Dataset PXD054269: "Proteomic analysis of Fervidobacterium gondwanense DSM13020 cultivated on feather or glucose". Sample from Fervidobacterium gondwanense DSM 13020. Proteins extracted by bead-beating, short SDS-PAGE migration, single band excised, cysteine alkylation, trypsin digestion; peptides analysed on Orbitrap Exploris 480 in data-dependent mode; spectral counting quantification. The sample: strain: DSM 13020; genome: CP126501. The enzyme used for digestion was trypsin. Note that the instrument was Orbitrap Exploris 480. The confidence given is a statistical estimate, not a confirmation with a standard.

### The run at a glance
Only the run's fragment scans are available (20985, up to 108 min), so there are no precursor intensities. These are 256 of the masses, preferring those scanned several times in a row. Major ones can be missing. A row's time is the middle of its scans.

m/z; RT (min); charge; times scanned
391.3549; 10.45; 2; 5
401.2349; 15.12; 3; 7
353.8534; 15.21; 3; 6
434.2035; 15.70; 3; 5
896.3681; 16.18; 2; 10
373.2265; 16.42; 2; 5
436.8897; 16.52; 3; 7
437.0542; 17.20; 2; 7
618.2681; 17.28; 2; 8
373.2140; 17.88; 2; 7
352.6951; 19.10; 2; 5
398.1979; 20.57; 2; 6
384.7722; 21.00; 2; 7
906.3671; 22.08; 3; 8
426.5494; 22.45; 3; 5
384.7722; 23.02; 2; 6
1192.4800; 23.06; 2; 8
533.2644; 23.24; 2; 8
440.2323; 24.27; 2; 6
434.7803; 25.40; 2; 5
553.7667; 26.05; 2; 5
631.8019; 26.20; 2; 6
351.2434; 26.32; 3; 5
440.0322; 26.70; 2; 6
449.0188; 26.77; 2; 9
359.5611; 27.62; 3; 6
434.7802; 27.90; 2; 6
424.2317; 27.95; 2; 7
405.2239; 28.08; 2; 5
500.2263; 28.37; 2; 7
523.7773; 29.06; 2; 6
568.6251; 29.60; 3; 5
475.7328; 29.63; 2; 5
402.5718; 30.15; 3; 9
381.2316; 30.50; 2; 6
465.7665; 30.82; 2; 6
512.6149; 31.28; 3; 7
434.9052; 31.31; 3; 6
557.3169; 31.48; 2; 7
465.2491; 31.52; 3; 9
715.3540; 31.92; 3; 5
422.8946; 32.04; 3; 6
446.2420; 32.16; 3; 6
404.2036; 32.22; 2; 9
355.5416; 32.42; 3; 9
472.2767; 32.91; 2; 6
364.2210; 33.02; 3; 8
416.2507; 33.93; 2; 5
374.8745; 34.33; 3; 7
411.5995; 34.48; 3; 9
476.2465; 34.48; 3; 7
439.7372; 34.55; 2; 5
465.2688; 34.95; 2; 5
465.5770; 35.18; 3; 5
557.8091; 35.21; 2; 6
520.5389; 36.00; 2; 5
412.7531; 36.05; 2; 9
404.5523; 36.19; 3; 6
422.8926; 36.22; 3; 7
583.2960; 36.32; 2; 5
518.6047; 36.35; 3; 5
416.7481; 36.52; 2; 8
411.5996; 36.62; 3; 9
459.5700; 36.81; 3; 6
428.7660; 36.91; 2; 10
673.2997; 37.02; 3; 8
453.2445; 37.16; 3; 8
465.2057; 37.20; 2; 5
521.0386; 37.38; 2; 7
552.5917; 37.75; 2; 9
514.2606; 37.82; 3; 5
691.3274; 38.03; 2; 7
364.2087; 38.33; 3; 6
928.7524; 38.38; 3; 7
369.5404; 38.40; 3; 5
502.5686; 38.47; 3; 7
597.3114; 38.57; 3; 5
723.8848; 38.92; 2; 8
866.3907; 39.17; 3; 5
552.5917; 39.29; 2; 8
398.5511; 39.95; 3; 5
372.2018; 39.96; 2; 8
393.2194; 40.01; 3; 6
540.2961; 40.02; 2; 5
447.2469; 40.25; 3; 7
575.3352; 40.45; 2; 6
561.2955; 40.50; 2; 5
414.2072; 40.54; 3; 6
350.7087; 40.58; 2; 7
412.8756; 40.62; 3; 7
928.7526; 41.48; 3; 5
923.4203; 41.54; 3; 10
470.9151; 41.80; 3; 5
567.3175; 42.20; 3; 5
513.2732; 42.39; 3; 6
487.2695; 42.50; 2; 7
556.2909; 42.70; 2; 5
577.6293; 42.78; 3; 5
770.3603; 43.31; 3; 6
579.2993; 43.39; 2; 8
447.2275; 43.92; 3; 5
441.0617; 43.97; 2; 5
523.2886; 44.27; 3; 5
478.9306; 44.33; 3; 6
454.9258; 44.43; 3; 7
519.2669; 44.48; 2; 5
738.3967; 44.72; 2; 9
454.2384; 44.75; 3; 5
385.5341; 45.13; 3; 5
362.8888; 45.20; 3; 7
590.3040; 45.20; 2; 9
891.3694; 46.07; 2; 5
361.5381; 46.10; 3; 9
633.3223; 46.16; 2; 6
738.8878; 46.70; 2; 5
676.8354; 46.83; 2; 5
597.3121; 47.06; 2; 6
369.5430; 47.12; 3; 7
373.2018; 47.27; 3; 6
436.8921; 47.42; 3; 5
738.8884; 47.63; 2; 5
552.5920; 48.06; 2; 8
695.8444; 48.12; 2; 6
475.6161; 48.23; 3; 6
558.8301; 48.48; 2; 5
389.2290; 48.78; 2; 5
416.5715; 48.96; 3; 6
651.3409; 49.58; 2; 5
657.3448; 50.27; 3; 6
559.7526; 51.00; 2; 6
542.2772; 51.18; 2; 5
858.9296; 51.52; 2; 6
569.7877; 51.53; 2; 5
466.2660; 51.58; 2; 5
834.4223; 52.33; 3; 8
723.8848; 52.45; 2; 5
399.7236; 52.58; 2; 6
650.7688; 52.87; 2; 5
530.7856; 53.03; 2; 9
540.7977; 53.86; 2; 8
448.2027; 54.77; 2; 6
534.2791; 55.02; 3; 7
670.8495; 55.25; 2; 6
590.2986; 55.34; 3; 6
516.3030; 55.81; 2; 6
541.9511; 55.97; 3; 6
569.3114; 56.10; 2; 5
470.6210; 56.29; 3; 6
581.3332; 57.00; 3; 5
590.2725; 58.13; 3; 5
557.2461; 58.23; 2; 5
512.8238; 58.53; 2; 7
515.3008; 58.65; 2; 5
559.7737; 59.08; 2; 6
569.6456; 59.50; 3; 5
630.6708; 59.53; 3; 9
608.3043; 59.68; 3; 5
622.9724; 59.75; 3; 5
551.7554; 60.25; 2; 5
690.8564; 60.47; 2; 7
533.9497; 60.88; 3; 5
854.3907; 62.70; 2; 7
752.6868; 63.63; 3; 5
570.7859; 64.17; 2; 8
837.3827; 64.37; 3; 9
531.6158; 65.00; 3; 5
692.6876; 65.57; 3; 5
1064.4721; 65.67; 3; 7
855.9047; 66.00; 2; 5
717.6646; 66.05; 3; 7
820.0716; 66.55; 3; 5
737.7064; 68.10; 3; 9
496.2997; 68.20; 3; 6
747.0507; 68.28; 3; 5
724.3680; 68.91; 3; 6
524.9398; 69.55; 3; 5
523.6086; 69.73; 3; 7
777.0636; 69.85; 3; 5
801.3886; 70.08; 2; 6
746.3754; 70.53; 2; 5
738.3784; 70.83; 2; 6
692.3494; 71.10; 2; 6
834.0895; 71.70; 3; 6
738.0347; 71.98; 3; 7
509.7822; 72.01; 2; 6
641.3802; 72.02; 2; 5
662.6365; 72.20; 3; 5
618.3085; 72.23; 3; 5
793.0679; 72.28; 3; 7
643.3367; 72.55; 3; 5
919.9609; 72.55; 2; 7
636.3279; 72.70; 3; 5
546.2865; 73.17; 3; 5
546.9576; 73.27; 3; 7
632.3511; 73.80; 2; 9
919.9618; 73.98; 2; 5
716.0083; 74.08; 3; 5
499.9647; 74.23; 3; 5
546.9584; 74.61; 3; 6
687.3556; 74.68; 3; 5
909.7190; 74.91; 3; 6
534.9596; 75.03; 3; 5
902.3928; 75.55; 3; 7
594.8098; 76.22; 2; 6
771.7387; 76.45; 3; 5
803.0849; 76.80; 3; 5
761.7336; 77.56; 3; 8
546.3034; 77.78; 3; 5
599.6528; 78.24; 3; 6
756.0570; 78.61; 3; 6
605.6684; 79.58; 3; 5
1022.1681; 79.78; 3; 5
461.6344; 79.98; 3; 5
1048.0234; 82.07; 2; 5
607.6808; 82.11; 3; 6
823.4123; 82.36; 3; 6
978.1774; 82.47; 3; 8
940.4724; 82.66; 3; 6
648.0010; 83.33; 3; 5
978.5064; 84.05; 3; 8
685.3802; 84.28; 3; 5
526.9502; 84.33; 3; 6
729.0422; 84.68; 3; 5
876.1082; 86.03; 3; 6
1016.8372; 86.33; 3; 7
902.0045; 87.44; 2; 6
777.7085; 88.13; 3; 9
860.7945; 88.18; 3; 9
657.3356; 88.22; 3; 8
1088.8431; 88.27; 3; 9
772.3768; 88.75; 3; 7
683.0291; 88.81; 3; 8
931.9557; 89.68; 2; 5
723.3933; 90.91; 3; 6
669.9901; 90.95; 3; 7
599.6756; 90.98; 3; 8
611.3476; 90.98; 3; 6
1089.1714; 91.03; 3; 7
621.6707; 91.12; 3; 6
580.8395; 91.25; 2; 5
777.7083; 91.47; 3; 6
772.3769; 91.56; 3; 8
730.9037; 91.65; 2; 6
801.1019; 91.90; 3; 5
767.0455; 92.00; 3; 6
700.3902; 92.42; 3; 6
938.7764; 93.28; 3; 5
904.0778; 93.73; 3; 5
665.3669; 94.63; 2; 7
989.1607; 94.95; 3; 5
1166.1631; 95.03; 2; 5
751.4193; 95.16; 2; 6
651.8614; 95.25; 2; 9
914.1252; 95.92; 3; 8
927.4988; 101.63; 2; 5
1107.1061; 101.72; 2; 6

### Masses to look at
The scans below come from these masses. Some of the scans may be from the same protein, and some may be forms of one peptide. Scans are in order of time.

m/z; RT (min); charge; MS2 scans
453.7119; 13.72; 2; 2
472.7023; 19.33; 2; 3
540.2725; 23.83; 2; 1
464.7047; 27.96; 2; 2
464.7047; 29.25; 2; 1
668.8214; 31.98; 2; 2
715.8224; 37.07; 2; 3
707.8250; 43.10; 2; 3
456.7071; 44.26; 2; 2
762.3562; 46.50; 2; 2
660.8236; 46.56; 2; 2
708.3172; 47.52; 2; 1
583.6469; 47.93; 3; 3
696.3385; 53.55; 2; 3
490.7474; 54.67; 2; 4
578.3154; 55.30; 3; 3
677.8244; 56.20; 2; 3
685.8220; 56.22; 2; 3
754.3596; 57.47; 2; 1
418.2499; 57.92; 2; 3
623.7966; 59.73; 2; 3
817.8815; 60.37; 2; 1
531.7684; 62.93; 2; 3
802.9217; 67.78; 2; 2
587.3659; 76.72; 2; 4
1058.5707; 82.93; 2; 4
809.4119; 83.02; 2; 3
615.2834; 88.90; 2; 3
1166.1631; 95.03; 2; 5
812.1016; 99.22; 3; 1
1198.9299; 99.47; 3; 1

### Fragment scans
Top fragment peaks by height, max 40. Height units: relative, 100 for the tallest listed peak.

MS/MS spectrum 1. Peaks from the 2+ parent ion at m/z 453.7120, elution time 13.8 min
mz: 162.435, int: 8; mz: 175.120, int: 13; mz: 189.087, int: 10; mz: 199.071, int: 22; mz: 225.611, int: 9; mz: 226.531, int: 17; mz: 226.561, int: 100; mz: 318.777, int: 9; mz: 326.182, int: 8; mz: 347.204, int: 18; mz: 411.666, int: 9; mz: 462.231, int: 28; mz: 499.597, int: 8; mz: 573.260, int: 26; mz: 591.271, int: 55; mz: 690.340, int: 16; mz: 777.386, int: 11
Assignments: 591.271 y_5, 462.231 y_4, 573.260 y_5-H2O, 199.071 b_2-H2O, 347.204 y_3, 690.340 y_6, 175.120 y_1, 777.386 y_7, 189.087 a_2
Best match: ESVEDTAR (prob. 99%)
Source protein: Ornithine carbamoyltransferase (SAMN02745226_01553, A0A1M7T590)

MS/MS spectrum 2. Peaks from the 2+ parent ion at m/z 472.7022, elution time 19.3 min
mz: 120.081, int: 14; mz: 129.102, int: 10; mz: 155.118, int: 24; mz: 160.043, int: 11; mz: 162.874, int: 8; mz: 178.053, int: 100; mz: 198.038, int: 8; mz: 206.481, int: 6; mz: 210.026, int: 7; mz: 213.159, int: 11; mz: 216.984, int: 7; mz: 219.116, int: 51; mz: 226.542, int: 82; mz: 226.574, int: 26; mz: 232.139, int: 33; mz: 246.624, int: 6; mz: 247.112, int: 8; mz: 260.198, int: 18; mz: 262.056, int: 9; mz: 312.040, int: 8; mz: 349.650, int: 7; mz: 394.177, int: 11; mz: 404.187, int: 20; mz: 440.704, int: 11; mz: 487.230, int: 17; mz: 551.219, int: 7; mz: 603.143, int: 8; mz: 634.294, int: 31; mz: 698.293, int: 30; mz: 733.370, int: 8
Assignments: 219.116 a_2, 232.139 y_2, 634.294 y_6-CH4SO, 698.293 y_6, 404.187 y_4, 120.081 immonium F, 394.177 b_3, 440.704 prec-CH4SO 2+, 247.112 b_2, 551.219 y_5, 349.650 y_6 2+
Best match: M(ox)VFM(ox)GDGR (prob. 99%)
Source protein: Ornithine carbamoyltransferase (SAMN02745226_01553, A0A1M7T590)

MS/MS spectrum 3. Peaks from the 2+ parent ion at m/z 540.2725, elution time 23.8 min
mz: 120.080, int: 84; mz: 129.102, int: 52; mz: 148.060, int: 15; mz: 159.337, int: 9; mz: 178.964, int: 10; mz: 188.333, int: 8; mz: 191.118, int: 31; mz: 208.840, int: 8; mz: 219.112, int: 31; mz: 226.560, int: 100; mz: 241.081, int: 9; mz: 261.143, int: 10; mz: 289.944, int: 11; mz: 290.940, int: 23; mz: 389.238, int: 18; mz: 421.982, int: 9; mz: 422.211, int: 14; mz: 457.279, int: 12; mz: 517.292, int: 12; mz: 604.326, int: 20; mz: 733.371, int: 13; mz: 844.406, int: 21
Assignments: 120.080 immonium F, 219.112 b_2, 191.118 a_2, 844.406 y_8-NH3, 604.326 y_6, 389.238 y_3, 148.060 y_1, 422.211 y_8-H2O 2+, 733.371 y_7, 517.292 y_5, 261.143 y_2
Best match: FAQESGAKIE (prob. 99%)
Source protein: Ornithine carbamoyltransferase (SAMN02745226_01553, A0A1M7T590)

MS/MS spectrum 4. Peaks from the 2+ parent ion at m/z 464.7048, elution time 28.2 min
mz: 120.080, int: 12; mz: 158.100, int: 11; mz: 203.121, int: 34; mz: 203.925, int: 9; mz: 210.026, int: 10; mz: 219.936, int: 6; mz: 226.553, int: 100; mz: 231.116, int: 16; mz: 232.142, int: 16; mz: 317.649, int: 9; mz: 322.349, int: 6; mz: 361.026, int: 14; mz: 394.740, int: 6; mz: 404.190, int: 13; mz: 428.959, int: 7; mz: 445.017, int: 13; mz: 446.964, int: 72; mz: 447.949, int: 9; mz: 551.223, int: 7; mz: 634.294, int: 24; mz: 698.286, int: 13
Against scan 2, this peptide measures about 15.99 Da lighter. Shared peaks include scan 2's y_2, y_4, y_5 and y_6. Shifted by that mass: that scan's b_2 to 231.116.
Assignments: 203.121 a_2, 634.294 y_6-CH4SO, 232.142 y_2, 231.116 b_2, 404.190 y_4, 698.286 y_6, 120.080 immonium F, 551.223 y_5
Best match: MVFM(ox)GDGR (prob. 99%)
Source protein: Ornithine carbamoyltransferase (SAMN02745226_01553, A0A1M7T590)

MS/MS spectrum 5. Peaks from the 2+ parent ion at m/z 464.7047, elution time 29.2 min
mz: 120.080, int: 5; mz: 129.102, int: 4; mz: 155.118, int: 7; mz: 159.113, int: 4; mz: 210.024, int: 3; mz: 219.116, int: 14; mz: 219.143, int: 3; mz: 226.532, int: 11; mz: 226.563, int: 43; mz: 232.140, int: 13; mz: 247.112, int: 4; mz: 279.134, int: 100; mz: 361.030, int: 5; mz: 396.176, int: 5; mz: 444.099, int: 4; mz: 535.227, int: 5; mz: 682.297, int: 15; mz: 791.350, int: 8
Against scan 2, this peptide measures about 16.00 Da lighter. The peaks in common include scan 2's b_2 and y_2. Shifted by that mass: scan 2's y_5 to 535.227, y_6 to 682.297.
Assignments: 682.297 y_6, 219.116 a_2, 232.140 y_2, 535.227 y_5, 120.080 immonium F, 247.112 b_2
Best match: M(ox)VFMGDGR (prob. 90%)
Source protein: Ornithine carbamoyltransferase (SAMN02745226_01553, A0A1M7T590)

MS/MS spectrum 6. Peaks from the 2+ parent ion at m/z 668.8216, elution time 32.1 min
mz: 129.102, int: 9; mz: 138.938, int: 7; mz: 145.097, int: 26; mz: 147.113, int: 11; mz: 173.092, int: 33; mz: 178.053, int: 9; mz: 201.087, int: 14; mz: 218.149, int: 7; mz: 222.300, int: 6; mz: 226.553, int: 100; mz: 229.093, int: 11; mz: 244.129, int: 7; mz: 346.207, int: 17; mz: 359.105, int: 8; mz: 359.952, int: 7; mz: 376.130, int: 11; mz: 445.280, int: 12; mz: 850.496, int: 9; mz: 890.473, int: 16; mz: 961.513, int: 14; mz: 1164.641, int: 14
Assignments: 346.207 y_4, 890.473 y_9, 961.513 y_10, 445.280 y_5, 376.130 b_3, 147.113 y_1, 229.093 b_2, 129.102 y_1-H2O, 359.105 b_3-NH3, 218.149 y_2
Best match: NNM(ox)ANSLMVGAAK (prob. 99%)
Source protein: Ornithine carbamoyltransferase (SAMN02745226_01553, A0A1M7T590)

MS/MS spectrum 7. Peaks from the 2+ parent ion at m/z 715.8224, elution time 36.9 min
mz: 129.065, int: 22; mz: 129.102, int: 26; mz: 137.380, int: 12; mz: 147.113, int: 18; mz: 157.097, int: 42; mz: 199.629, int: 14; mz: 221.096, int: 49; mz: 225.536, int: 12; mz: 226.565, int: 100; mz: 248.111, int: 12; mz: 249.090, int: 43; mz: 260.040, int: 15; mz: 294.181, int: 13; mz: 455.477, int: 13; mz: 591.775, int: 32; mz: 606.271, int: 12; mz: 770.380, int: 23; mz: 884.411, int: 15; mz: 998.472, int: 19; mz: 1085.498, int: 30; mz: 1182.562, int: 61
Assignments: 1182.562 y_11, 221.096 a_2, 249.090 b_2, 591.775 y_11 2+, 1085.498 y_10, 129.102 y_1-H2O, 770.380 y_7, 998.472 y_9, 147.113 y_1, 884.411 y_8, 294.181 y_2
Best match: M(ox)TPSNNGFNASFK (prob. 99%)
Source protein: Uncharacterized protein (SAMN02745226_00382, A0A1M7S047)

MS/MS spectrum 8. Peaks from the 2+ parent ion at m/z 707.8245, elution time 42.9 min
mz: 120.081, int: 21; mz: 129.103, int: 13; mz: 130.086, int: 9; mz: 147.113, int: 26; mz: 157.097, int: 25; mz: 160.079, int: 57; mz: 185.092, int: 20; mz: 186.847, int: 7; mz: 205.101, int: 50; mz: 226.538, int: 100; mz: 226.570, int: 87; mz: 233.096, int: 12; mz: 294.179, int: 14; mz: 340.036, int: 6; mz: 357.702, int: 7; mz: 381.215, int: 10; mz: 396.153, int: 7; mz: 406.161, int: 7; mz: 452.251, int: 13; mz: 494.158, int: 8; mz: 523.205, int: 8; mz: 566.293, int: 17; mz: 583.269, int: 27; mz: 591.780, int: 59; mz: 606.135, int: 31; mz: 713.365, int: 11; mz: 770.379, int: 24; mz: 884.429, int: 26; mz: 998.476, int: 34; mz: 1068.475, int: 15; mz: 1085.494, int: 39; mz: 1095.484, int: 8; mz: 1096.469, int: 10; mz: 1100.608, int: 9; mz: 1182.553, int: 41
Against scan 7, the neutral mass is about 16.00 Da lighter. Shared peaks include that scan's y_1, y_2, y_7, y_8, y_9, y_10, y_11 and y_11 2+. Moved by the same mass: scan 7's b_2 to 233.096.
Assignments: 591.780 y_11 2+, 205.101 a_2, 1182.553 y_11, 1085.494 y_10, 998.476 y_9, 583.269 y_11-NH3 2+, 884.429 y_8, 147.113 y_1, 157.097 int(PS-CO), 770.379 y_7, 120.081 immonium F, 185.092 int(PS), 566.293 y_5, 1068.475 y_10-NH3, 294.179 y_2, 129.103 y_1-H2O, 452.251 y_4, 233.096 b_2, 713.365 y_6, 381.215 y_3, 130.086 y_1-NH3
Best match: MTPSNNGFNASFK (prob. 99%)
Source protein: Uncharacterized protein (SAMN02745226_00382, A0A1M7S047)

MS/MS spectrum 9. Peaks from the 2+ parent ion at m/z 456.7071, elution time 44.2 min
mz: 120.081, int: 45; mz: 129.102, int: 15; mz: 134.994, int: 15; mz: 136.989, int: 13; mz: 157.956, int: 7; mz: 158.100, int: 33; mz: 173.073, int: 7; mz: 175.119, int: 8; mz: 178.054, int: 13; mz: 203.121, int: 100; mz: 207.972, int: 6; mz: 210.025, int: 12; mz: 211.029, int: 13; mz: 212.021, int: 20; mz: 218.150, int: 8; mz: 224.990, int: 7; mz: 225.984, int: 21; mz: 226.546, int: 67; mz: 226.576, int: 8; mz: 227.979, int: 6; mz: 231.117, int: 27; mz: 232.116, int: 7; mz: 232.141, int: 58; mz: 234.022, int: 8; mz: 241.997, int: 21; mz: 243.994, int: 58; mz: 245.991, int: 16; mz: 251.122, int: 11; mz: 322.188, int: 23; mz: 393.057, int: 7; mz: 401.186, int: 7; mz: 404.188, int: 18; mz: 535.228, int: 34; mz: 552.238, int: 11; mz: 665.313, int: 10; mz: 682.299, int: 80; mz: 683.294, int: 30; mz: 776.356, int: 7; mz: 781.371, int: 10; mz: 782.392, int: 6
Relative to scan 5, the neutral mass is about 16.00 Da lighter. Shared peaks include that scan's y_2, y_5 and y_6. Moved by the same mass: scan 5's b_2 to 231.117.
Assignments: 203.121 a_2, 682.299 y_6, 232.141 y_2, 120.081 immonium F, 535.228 y_5, 231.117 b_2, 404.188 y_4, 781.371 y_7, 175.119 y_1
Best match: MVFMGDGR (prob. 99%)
Source protein: Ornithine carbamoyltransferase (SAMN02745226_01553, A0A1M7T590)

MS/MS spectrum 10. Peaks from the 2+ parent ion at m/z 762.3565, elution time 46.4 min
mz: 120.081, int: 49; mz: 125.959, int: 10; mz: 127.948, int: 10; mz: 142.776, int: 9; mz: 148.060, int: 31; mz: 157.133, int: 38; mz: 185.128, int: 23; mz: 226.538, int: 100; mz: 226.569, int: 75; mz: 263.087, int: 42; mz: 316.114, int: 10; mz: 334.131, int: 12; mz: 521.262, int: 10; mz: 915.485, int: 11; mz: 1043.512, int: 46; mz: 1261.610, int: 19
Assignments: 120.081 immonium F, 1043.512 b_9, 263.087 y_2, 157.133 a_2, 148.060 y_1, 185.128 b_2, 1261.610 b_11, 316.114 y_3-H2O
Best match: AIVM(ox)RPETEFADE (prob. 90%)
Source protein: Pyruvate ferredoxin oxidoreductase, delta subunit (SAMN02745226_01005, A0A1M7SKM1)

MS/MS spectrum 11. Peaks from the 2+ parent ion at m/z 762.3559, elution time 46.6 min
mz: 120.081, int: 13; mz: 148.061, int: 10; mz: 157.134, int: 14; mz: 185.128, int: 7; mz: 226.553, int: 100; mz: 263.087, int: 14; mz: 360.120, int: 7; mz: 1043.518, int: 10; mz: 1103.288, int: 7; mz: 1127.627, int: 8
Same precursor as scan 10 and at about the same time. Recurring here: that scan's b_2, b_9, y_1 and y_2.
Assignments: 157.134 a_2, 263.087 y_2, 120.081 immonium F, 1043.518 b_9, 148.061 y_1, 185.128 b_2
Best match: AIVM(ox)RPETEFADE (prob. 90%)
Source protein: Pyruvate ferredoxin oxidoreductase, delta subunit (SAMN02745226_01005, A0A1M7SKM1)

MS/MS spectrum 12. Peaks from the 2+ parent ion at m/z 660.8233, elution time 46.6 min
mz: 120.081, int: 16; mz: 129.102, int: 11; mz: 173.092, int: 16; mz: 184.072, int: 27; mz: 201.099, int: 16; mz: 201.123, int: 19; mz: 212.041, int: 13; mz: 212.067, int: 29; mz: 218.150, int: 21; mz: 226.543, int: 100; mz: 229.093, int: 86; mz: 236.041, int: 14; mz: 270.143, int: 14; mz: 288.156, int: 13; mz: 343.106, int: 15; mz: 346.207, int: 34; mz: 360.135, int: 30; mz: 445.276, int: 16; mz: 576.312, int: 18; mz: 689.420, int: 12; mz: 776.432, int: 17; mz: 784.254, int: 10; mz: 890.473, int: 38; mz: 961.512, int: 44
Compared with scan 6, the neutral mass is about 16.00 Da lighter. Shared peaks include that scan's b_2, y_2, y_4, y_5, y_9 and y_10. Shifted by that mass: scan 6's b_3 to 360.135.
Assignments: 229.093 b_2, 961.512 y_10, 890.473 y_9, 346.207 y_4, 360.135 b_3, 212.067 b_2-NH3, 218.150 y_2, 201.123 y_2-NH3, 576.312 y_6, 776.432 y_8, 201.099 a_2, 445.276 y_5, 343.106 b_3-NH3, 129.102 y_1-H2O
Best match: NNMANSLMVGAAK (prob. 99%)
Source protein: Ornithine carbamoyltransferase (SAMN02745226_01553, A0A1M7T590)

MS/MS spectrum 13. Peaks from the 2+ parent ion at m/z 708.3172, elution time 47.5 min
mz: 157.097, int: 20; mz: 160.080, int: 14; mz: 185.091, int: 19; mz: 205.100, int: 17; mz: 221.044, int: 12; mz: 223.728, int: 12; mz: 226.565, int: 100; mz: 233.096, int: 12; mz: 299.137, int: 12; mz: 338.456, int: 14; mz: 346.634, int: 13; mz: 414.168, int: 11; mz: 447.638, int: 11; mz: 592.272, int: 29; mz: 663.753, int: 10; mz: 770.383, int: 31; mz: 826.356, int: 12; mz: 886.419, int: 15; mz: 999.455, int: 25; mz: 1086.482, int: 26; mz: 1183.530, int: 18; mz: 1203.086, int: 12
Compared with scan 8, the neutral mass is about 0.99 Da heavier. Recurring here: scan 8's b_2 and y_7. Moved by the same mass, divided by the ion's charge: scan 8's y_9 to 999.455, y_10 to 1086.482, y_11 to 1183.530, y_11 2+ to 592.272.
Assignments: 770.383 y_7, 592.272 y_11 2+, 1086.482 y_10, 999.455 y_9, 1183.530 y_11, 205.100 a_2, 299.137 int(PSN), 233.096 b_2
Best match: MTPSNN(deam)GFNASFK (prob. 80%); MTPSN(deam)NGFNASFK (prob. 10%)
These differ only in where the modification sits.
Source protein: Uncharacterized protein (SAMN02745226_00382, A0A1M7S047)

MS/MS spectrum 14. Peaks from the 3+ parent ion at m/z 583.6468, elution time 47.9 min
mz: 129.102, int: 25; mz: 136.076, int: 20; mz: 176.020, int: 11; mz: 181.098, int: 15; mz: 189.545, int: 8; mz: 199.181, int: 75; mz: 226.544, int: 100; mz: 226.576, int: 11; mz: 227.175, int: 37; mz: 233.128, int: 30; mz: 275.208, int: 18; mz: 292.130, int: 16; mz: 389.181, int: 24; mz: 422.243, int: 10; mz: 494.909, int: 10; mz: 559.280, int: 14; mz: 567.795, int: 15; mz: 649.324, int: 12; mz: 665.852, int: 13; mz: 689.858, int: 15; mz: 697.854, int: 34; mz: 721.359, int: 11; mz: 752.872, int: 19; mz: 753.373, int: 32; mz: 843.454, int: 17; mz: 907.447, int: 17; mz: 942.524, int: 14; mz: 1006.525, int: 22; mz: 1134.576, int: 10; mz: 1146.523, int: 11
Assignments: 199.181 a_2, 227.175 b_2, 697.854 y_11 2+, 753.373 y_12-NH3 2+, 129.102 y_1-H2O, 389.181 int(QPY), 1006.525 y_8, 136.076 immonium Y, 752.872 y_12-H2O 2+, 275.208 y_2, 843.454 y_7-CH4SO, 907.447 y_7, 292.130 int(YQ), 567.795 y_9 2+, 942.524 y_8-CH4SO, 559.280 y_9-NH3 2+, 665.852 y_11-CH4SO 2+, 649.324 y_10 2+, 1134.576 y_9, 422.243 y_3
Best match: LLQPYQVNEELM(ox)KK (prob. 99%)
Source protein: Ornithine carbamoyltransferase (SAMN02745226_01553, A0A1M7T590)

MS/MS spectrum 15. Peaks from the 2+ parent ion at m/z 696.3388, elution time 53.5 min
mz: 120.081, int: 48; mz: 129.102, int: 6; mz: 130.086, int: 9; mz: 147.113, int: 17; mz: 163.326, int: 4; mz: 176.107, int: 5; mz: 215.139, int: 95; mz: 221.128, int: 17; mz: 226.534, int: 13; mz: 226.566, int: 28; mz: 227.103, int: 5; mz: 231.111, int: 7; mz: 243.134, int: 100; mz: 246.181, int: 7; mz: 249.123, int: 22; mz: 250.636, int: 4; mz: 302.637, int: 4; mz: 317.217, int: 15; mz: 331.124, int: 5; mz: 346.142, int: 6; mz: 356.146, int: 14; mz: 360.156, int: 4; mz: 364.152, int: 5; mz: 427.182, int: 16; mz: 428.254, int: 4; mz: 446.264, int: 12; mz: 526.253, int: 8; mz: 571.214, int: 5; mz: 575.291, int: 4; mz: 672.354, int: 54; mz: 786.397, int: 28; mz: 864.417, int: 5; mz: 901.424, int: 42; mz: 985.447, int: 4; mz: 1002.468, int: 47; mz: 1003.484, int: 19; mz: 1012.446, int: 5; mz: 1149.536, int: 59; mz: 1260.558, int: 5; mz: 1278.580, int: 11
Assignments: 243.134 b_2, 215.139 a_2, 1149.536 y_10, 672.354 y_6, 120.081 immonium F, 1002.468 y_9, 901.424 y_8, 786.397 y_7, 249.123 int(FT), 147.113 y_1, 221.128 int(FT-CO), 427.182 int(PEEA), 317.217 y_3, 356.146 int(PEE), 446.264 y_4, 1278.580 y_11, 130.086 y_1-NH3, 526.253 int(PEEAV), 231.111 int(FT-H2O), 246.181 y_2, 346.142 int(FTD-H2O), 129.102 y_1-H2O, 331.124 int(TDN), 227.103 int(PE), 1260.558 y_11-H2O, 364.152 int(FTD), 985.447 y_9-NH3, 428.254 y_4-H2O
Best match: IEFTDNPEEAVK (prob. 99%)
Source protein: Ornithine carbamoyltransferase (SAMN02745226_01553, A0A1M7T590)

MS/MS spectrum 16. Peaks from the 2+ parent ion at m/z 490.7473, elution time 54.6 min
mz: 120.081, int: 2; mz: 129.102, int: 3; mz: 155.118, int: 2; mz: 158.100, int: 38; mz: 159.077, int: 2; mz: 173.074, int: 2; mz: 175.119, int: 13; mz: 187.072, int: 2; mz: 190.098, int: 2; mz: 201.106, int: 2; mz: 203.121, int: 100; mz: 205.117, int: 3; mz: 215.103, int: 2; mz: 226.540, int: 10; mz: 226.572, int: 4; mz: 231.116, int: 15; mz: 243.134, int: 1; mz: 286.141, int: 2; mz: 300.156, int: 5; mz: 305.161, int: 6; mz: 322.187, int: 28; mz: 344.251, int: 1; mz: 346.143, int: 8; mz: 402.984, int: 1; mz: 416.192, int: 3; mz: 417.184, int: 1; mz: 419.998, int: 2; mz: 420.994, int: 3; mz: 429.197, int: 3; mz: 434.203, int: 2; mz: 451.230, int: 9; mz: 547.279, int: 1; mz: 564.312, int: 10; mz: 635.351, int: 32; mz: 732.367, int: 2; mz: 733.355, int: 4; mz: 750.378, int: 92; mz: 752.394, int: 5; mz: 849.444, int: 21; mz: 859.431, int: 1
Assignments: 203.121 a_2, 750.378 y_6, 635.351 y_5, 322.187 y_2, 849.444 y_7, 231.116 b_2, 175.119 y_1, 564.312 y_4, 451.230 y_3, 346.143 b_3, 305.161 y_2-NH3, 300.156 int(DAI), 733.355 y_6-NH3, 429.197 int(DAIE), 286.141 int(VDA), 215.103 int(VD), 732.367 y_6-H2O, 187.072 int(DA), 159.077 int(DA-CO), 434.203 y_3-NH3, 120.081 immonium F, 243.134 int(IE), 417.184 b_4
Best match: MVDAIEFR (prob. 99%)
Source protein: Ornithine carbamoyltransferase (SAMN02745226_01553, A0A1M7T590)

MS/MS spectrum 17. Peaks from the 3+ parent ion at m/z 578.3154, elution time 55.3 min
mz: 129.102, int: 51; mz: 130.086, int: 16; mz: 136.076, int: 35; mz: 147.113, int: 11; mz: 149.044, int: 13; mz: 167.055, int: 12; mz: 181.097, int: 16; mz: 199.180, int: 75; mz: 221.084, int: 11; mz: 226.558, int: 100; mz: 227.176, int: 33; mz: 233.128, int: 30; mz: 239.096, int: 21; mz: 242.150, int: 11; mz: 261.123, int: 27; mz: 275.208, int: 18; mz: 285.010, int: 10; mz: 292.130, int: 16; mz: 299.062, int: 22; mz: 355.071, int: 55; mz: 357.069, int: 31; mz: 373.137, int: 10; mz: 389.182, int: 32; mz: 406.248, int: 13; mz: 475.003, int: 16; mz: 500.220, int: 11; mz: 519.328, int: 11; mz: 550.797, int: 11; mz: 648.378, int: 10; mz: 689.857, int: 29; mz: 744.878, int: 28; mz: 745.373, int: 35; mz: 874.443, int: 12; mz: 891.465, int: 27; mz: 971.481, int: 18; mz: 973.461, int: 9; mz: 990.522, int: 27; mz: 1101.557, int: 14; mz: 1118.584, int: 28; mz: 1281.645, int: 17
Against scan 14, this peptide measures about 15.99 Da lighter. Shared peaks include scan 14's b_2 and y_2. Moved by the same mass, divided by the ion's charge: that scan's y_3 to 406.248, y_7 to 891.465, y_8 to 990.522, y_9 to 1118.584, y_11 2+ to 689.857.
Assignments: 199.180 a_2, 129.102 y_1-H2O, 136.076 immonium Y, 745.373 y_12-NH3 2+, 227.176 b_2, 389.182 int(QPY), 233.128 int(PY-CO), 689.857 y_11 2+, 744.878 y_12-H2O 2+, 1118.584 y_9, 891.465 y_7, 990.522 y_8, 261.123 int(PY), 275.208 y_2, 1281.645 y_10, 130.086 y_1-NH3, 292.130 int(YQ), 1101.557 y_9-NH3, 406.248 y_3, 874.443 y_7-NH3, 147.113 y_1, 550.797 y_9-H2O 2+, 519.328 y_4, 242.150 int(LQ), 373.137 int(NEE), 648.378 y_5
Best match: LLQPYQVNEELMKK (prob. 99%)
Source protein: Ornithine carbamoyltransferase (SAMN02745226_01553, A0A1M7T590)

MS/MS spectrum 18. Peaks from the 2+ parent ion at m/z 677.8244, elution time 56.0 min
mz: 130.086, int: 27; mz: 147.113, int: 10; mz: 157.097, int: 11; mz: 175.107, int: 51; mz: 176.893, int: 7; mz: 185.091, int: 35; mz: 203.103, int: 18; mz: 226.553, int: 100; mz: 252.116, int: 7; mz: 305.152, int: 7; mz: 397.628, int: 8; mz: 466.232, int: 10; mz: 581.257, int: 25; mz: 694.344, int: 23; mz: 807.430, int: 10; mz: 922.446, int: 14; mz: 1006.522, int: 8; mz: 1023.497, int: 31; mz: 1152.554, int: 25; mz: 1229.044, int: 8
Assignments: 175.107 a_2, 185.091 b_2-H2O, 1023.497 y_9, 130.086 y_1-NH3, 581.257 y_5, 1152.554 y_10, 694.344 y_6, 203.103 b_2, 922.446 y_8, 147.113 y_1, 807.430 y_7, 466.232 y_4
Best match: TTETDLIDSTMK (prob. 99%)
Source protein: Uncharacterized protein (SAMN02745226_00382, A0A1M7S047)

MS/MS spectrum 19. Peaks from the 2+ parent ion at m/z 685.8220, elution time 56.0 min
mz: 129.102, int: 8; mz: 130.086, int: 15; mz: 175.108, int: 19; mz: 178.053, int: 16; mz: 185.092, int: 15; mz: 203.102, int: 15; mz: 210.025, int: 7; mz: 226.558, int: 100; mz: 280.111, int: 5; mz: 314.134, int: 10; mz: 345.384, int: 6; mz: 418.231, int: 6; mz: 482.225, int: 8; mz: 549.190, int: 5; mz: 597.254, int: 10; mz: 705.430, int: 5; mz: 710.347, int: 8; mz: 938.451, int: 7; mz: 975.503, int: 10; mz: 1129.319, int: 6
Against scan 18, this peptide measures about 16.00 Da heavier. The peaks in common include that scan's b_2. Shifted by that mass: that scan's y_4 to 482.225, y_5 to 597.254, y_6 to 710.347, y_8 to 938.451.
Assignments: 175.108 a_2, 203.102 b_2, 130.086 y_1-NH3, 185.092 b_2-H2O, 597.254 y_5, 975.503 y_9-CH4SO, 314.134 b_3-H2O, 129.102 y_1-H2O, 482.225 y_4, 710.347 y_6, 938.451 y_8, 418.231 y_4-CH4SO
Best match: TTETDLIDSTM(ox)K (prob. 90%)
Source protein: Uncharacterized protein (SAMN02745226_00382, A0A1M7S047)

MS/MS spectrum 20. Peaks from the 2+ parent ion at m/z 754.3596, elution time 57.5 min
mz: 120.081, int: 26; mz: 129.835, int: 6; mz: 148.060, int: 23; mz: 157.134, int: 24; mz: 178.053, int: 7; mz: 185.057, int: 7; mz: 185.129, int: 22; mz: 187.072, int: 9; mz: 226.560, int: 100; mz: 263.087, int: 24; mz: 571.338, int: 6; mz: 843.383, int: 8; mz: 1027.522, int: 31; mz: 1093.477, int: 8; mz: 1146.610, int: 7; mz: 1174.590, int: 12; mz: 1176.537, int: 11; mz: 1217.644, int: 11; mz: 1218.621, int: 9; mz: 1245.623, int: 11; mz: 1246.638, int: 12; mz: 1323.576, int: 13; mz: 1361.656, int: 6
Compared with scan 11, the neutral mass is about 15.99 Da lighter. The peaks in common include scan 11's b_2, y_1 and y_2. Moved by the same mass: that scan's b_9 to 1027.522.
Assignments: 1027.522 b_9, 120.081 immonium F, 263.087 y_2, 157.134 a_2, 148.060 y_1, 185.129 b_2, 1323.576 y_11, 1174.590 b_10, 1245.623 b_11, 187.072 int(AD), 1093.477 y_9, 571.338 b_5
Best match: AIVMRPETEFADE (prob. 99%)
Source protein: Pyruvate ferredoxin oxidoreductase, delta subunit (SAMN02745226_01005, A0A1M7SKM1)

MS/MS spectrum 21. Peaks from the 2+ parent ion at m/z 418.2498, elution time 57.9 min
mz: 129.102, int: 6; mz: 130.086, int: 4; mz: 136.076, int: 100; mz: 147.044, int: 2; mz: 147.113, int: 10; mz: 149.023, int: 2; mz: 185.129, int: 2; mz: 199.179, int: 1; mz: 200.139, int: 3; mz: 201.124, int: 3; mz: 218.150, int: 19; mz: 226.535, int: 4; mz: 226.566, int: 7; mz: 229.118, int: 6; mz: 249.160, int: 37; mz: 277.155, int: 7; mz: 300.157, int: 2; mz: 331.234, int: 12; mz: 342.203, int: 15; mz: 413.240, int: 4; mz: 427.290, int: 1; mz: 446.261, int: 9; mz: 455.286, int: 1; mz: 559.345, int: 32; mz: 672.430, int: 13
Assignments: 136.076 immonium Y, 249.160 a_2, 559.345 y_5, 218.150 y_2, 342.203 int(LLD), 672.430 y_6, 331.234 y_3, 147.113 y_1, 446.261 y_4, 277.155 b_2, 129.102 y_1-H2O, 229.118 int(LD), 413.240 int(LDIA), 130.086 y_1-NH3, 201.124 y_2-NH3, 200.139 y_2-H2O, 300.157 int(DIA), 185.129 int(IA), 455.286 int(LLDI)
Best match: YLLDIAK (prob. 99%)
Source protein: Ornithine carbamoyltransferase (SAMN02745226_01553, A0A1M7T590)

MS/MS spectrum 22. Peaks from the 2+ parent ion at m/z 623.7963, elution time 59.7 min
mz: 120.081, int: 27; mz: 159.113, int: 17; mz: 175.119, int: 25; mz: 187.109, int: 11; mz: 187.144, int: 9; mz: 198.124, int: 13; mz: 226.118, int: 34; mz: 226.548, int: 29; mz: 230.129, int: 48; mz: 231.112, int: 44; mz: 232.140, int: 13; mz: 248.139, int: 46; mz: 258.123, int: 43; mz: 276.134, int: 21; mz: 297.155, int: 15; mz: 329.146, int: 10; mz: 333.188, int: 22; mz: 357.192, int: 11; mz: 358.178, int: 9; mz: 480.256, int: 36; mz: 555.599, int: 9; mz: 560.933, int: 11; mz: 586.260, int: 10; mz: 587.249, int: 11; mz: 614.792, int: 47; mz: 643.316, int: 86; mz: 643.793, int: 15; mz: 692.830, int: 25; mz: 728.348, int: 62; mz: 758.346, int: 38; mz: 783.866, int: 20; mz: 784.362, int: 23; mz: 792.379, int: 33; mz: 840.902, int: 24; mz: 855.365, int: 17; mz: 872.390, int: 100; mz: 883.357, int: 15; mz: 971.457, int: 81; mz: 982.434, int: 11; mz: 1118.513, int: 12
Assignments: 872.390 y_7, 643.316 y_5, 971.457 y_8, 614.792 prec-H2O 2+, 248.139 a_2, 258.123 b_2-H2O, 758.346 y_6, 480.256 y_4, 120.081 immonium F, 175.119 y_1, 333.188 y_3, 276.134 b_2, 855.365 y_7-NH3, 232.140 y_2, 357.192 b_3-H2O, 587.249 b_5-NH3, 586.260 b_5-H2O, 329.146 int(VND), 358.178 b_3-NH3
Best match: QFVNDYFTGR (prob. 99%)
Source protein: Uncharacterized protein (SAMN02745226_00382, A0A1M7S047)

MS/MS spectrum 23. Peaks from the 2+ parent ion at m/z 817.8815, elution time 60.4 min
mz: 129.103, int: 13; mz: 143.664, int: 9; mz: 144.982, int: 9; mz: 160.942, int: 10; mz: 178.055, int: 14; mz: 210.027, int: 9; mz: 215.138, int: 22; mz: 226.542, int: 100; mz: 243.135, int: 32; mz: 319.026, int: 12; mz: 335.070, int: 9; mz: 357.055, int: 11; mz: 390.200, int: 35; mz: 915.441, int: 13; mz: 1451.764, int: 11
Assignments: 390.200 b_3, 243.135 b_2, 215.138 a_2, 915.441 y_9
Best match: IEFTDNPEEAVKGAD (prob. 60%)
Source protein: Ornithine carbamoyltransferase (SAMN02745226_01553, A0A1M7T590), if the peptide is right

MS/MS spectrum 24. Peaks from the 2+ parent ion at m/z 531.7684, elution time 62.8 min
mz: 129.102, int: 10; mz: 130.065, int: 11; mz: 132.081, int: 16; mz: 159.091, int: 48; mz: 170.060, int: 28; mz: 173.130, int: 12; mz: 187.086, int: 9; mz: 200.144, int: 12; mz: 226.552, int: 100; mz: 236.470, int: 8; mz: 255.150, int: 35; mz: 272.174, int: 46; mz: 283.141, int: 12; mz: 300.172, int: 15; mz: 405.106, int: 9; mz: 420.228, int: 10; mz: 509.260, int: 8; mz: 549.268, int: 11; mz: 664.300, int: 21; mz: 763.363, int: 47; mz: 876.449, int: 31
Assignments: 159.091 immonium W, 763.363 y_6, 272.174 a_2, 876.449 y_7, 664.300 y_5, 300.172 b_2, 549.268 y_4, 129.102 y_1-H2O, 420.228 y_3, 405.106 int(DEC(cam))
Best match: WLVDEC(cam)LK (prob. 99%)
Source protein: Ornithine carbamoyltransferase (SAMN02745226_01553, A0A1M7T590)

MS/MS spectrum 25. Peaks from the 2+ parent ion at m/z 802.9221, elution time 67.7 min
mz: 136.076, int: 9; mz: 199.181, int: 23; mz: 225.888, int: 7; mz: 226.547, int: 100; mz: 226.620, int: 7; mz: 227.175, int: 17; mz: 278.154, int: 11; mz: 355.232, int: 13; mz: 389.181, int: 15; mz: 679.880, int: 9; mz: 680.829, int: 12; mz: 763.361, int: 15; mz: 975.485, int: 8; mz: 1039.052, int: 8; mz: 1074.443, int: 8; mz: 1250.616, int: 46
Compared with scan 17, this peptide measures about 128.09 Da lighter. Recurring here: that scan's b_2. Moved by the same mass: scan 17's y_3 to 278.154 (y_2 here), y_7 to 763.361 (y_6 here).
Assignments: 1250.616 y_10, 199.181 a_2, 227.175 b_2, 389.181 int(QPY), 763.361 y_6, 355.232 b_3, 680.829 y_11-H2O 2+, 278.154 y_2, 136.076 immonium Y
Best match: LLQPYQVNEELMK (prob. 90%)
Source protein: Ornithine carbamoyltransferase (SAMN02745226_01553, A0A1M7T590)

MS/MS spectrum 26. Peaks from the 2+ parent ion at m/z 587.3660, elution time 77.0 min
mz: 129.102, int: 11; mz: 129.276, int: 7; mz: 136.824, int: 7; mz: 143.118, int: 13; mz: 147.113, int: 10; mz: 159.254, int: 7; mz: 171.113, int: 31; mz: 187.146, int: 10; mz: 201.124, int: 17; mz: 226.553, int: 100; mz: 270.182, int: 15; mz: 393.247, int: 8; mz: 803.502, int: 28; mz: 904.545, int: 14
Assignments: 171.113 b_2, 803.502 y_7, 201.124 int(VT), 270.182 b_3, 904.545 y_8, 143.118 a_2, 129.102 y_1-H2O, 147.113 y_1, 393.247 y_3
Best match: VAVTPVTLFVK (prob. 99%)
Source protein: Uncharacterized protein (SAMN02745226_00382, A0A1M7S047)

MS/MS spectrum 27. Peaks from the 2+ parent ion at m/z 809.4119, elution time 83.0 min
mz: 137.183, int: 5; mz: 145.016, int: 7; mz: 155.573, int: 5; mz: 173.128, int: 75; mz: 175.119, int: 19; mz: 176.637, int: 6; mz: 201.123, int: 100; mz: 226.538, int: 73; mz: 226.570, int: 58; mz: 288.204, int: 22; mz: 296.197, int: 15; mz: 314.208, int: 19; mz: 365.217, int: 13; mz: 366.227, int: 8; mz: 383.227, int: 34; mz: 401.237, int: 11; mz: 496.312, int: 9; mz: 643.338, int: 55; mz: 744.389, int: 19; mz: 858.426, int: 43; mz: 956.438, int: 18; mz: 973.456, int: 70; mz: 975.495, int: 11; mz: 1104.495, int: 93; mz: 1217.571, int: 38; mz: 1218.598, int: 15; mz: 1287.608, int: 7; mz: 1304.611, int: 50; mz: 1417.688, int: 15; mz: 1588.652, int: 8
Assignments: 201.123 b_2, 1104.495 y_9, 173.128 a_2, 973.456 y_8, 643.338 y_5, 1304.611 y_11, 858.426 y_7, 1217.571 y_10, 383.227 b_4-H2O, 288.204 y_2, 175.119 y_1, 314.208 b_3, 744.389 y_6, 956.438 y_8-NH3, 1417.688 y_12, 296.197 b_3-H2O, 401.237 b_4, 975.495 b_9, 496.312 b_5-H2O, 1287.608 y_11-NH3
Best match: SILSLMDNTPEEIR (prob. 99%)
Source protein: Ornithine carbamoyltransferase (SAMN02745226_01553, A0A1M7T590)

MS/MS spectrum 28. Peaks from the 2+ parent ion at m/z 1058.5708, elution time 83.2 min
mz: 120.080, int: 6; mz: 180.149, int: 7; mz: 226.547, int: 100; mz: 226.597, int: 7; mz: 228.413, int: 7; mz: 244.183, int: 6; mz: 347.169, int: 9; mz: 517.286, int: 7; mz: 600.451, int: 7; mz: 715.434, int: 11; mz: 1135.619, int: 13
Assignments: 1135.619 y_11, 715.434 y_7, 347.169 b_3, 517.286 b_5, 120.080 immonium F
Best match: FAQLGVTYTTTFAPVTVTAK (prob. 60%)
Source protein: Uncharacterized protein (SAMN02745226_00382, A0A1M7S047), if the peptide is right

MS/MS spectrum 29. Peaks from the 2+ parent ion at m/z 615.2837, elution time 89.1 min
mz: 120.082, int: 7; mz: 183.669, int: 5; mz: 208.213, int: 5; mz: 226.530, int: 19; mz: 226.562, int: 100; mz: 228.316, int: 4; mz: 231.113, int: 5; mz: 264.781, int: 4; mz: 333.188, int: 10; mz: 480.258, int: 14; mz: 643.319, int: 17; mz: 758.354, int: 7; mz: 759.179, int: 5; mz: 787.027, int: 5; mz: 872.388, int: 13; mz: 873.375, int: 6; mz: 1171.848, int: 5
Relative to scan 22, the neutral mass is about 17.03 Da lighter. The peaks in common include scan 22's y_3, y_4, y_5, y_6 and y_7.
Assignments: 643.319 y_5, 480.258 y_4, 872.388 y_7, 333.188 y_3, 758.354 y_6, 120.082 immonium F, 231.113 a_2
Best match: (pyro)-QFVNDYFTGR (prob. 99%)
Source protein: Uncharacterized protein (SAMN02745226_00382, A0A1M7S047)

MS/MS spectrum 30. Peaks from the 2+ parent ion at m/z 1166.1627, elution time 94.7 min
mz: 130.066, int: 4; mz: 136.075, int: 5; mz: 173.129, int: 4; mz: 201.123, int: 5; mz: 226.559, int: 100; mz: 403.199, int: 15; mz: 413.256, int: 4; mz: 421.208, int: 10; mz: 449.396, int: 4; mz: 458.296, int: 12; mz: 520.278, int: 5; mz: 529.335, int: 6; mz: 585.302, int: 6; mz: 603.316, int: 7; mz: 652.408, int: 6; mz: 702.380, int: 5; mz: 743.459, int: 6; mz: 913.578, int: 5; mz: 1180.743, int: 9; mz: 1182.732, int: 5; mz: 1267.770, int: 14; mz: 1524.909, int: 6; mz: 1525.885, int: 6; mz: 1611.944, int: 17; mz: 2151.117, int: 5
Assignments: 1611.944 y_17, 403.199 b_4-H2O, 1267.770 y_13, 458.296 y_4, 421.208 b_4, 1180.743 y_12, 603.316 b_6-H2O, 529.335 y_5, 743.459 y_7, 1524.909 y_16, 201.123 b_2, 136.075 immonium Y, 520.278 b_5, 913.578 y_9, 702.380 b_7-H2O, 173.129 a_2
Best match: TVYGVTVSGSLSPVAGLTLAPTLK (prob. 90%)
Source protein: Uncharacterized protein (SAMN02745226_00382, A0A1M7S047)

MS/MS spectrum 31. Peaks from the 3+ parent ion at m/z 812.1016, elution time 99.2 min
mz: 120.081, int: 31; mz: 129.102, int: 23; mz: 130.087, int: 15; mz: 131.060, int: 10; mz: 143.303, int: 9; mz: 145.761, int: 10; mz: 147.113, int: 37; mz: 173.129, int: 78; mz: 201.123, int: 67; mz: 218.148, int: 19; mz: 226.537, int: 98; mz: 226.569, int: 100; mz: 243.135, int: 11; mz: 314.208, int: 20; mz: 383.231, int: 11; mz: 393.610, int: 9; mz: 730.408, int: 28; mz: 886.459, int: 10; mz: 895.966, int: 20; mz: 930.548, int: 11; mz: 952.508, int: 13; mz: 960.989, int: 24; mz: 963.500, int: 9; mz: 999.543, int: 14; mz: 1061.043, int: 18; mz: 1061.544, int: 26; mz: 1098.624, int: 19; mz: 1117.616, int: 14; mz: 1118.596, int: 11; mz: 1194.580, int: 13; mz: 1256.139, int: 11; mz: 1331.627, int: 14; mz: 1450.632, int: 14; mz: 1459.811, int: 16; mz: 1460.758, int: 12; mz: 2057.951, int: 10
Relative to scan 27, this peptide measures about 816.47 Da heavier. The peaks in common include scan 27's b_2 and b_3. Shifted by that mass: that scan's y_5 to 1459.811 (y_12 here).
Assignments: 173.129 a_2, 201.123 b_2, 147.113 y_1, 730.408 y_12 2+, 1061.544 y_18 2+ iso1, 960.989 y_16 2+, 129.102 y_1-H2O, 314.208 b_3, 218.148 y_2, 1061.043 y_18 2+, 1459.811 y_12, 130.087 y_1-NH3, 383.231 b_4-H2O, 243.135 int(EI), 886.459 y_15-H2O 2+
Best match: SILSLMDNTPEEIRYLLDIAK (prob. 90%)
Source protein: Ornithine carbamoyltransferase (SAMN02745226_01553, A0A1M7T590)

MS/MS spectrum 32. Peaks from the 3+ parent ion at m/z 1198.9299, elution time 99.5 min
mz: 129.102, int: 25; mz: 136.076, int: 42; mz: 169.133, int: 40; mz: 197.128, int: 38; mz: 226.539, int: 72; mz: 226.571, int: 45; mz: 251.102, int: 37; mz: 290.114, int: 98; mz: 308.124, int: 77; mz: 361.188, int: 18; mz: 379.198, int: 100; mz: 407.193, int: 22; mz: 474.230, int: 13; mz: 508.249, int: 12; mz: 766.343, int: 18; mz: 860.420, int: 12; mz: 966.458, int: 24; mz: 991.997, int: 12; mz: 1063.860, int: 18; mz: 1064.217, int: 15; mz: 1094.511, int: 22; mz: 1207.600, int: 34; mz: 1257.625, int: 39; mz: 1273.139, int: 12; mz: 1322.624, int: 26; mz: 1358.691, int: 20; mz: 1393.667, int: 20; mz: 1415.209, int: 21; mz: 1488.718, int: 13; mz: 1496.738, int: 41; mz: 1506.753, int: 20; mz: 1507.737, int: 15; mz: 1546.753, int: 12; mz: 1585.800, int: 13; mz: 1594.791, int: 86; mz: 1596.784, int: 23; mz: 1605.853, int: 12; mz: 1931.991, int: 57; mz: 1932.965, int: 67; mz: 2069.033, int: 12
Assignments: 379.198 a_4, 290.114 b_3-H2O, 1594.791 y_28 2+, 308.124 b_3, 1931.991 y_17, 136.076 immonium Y, 1496.738 y_26 2+, 169.133 int(VP-CO), 197.128 int(VP), 251.102 b_2, 1207.600 y_10, 1322.624 y_11, 966.458 y_8, 1094.511 y_9, 407.193 b_4, 1415.209 b_26 2+, 1393.667 y_12, 1506.753 y_13, 766.343 y_6, 1488.718 y_13-H2O, 1585.800 y_28-H2O 2+, 508.249 y_4, 2069.033 y_18, 1273.139 y_22 2+
Best match: YSGVPVYNGLTDLFHPTQVLADLQTVEEEFGR (prob. 90%)
Source protein: Ornithine carbamoyltransferase (SAMN02745226_01553, A0A1M7T590)

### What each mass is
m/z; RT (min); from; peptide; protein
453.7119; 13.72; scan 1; ESVEDTAR; Ornithine carbamoyltransferase (A0A1M7T590)
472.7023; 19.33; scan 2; M(ox)VFM(ox)GDGR; Ornithine carbamoyltransferase (A0A1M7T590)
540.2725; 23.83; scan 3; FAQESGAKIE; Ornithine carbamoyltransferase (A0A1M7T590)
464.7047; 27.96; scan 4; MVFM(ox)GDGR; Ornithine carbamoyltransferase (A0A1M7T590)
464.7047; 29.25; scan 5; M(ox)VFMGDGR; Ornithine carbamoyltransferase (A0A1M7T590)
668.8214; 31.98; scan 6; NNM(ox)ANSLMVGAAK; Ornithine carbamoyltransferase (A0A1M7T590)
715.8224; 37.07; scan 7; M(ox)TPSNNGFNASFK; Uncharacterized protein (A0A1M7S047)
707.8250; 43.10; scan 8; MTPSNNGFNASFK; Uncharacterized protein (A0A1M7S047)
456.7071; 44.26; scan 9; MVFMGDGR; Ornithine carbamoyltransferase (A0A1M7T590)
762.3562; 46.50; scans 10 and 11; AIVM(ox)RPETEFADE; Pyruvate ferredoxin oxidoreductase, delta subunit (A0A1M7SKM1)
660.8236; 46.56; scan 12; NNMANSLMVGAAK; Ornithine carbamoyltransferase (A0A1M7T590)
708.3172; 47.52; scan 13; MTPSNN(deam)GFNASFK (site uncertain); Uncharacterized protein (A0A1M7S047)
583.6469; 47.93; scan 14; LLQPYQVNEELM(ox)KK; Ornithine carbamoyltransferase (A0A1M7T590)
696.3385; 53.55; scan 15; IEFTDNPEEAVK; Ornithine carbamoyltransferase (A0A1M7T590)
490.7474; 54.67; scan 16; MVDAIEFR; Ornithine carbamoyltransferase (A0A1M7T590)
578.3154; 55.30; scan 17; LLQPYQVNEELMKK; Ornithine carbamoyltransferase (A0A1M7T590)
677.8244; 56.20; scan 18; TTETDLIDSTMK; Uncharacterized protein (A0A1M7S047)
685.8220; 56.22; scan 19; TTETDLIDSTM(ox)K; Uncharacterized protein (A0A1M7S047)
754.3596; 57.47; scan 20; AIVMRPETEFADE; Pyruvate ferredoxin oxidoreductase, delta subunit (A0A1M7SKM1)
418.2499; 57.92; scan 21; YLLDIAK; Ornithine carbamoyltransferase (A0A1M7T590)
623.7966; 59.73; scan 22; QFVNDYFTGR; Uncharacterized protein (A0A1M7S047)
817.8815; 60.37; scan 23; IEFTDNPEEAVKGAD (uncertain); Ornithine carbamoyltransferase (A0A1M7T590), if the peptide is right
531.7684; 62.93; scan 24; WLVDEC(cam)LK; Ornithine carbamoyltransferase (A0A1M7T590)
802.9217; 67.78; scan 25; LLQPYQVNEELMK; Ornithine carbamoyltransferase (A0A1M7T590)
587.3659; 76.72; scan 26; VAVTPVTLFVK; Uncharacterized protein (A0A1M7S047)
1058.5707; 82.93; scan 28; FAQLGVTYTTTFAPVTVTAK (uncertain); Uncharacterized protein (A0A1M7S047), if the peptide is right
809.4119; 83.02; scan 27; SILSLMDNTPEEIR; Ornithine carbamoyltransferase (A0A1M7T590)
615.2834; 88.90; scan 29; (pyro)-QFVNDYFTGR; Uncharacterized protein (A0A1M7S047)
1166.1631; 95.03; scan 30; TVYGVTVSGSLSPVAGLTLAPTLK; Uncharacterized protein (A0A1M7S047)
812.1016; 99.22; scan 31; SILSLMDNTPEEIRYLLDIAK; Ornithine carbamoyltransferase (A0A1M7T590)
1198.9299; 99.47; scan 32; YSGVPVYNGLTDLFHPTQVLADLQTVEEEFGR; Ornithine carbamoyltransferase (A0A1M7T590)

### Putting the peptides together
- Scans 1, 2, 3, 4, 5, 6, 9, 12, 14, 15, 16, 17, 21, 24, 25, 27, 31 and 32: 13 peptides of Ornithine carbamoyltransferase (SAMN02745226_01553, A0A1M7T590). These scans cover residues 9-29, 89-96, 101-108, 121-152, 158-178, 196-223 and 248-261 of its 313 residues. Scan 23 may belong here too.
- Scans 7, 8, 13, 18, 19, 22, 26, 29 and 30: 5 peptides of Uncharacterized protein (SAMN02745226_00382, A0A1M7S047). These scans cover residues 107-116, 231-254, 318-340 and 395-407 of its 449 residues. Scan 28 may belong here too.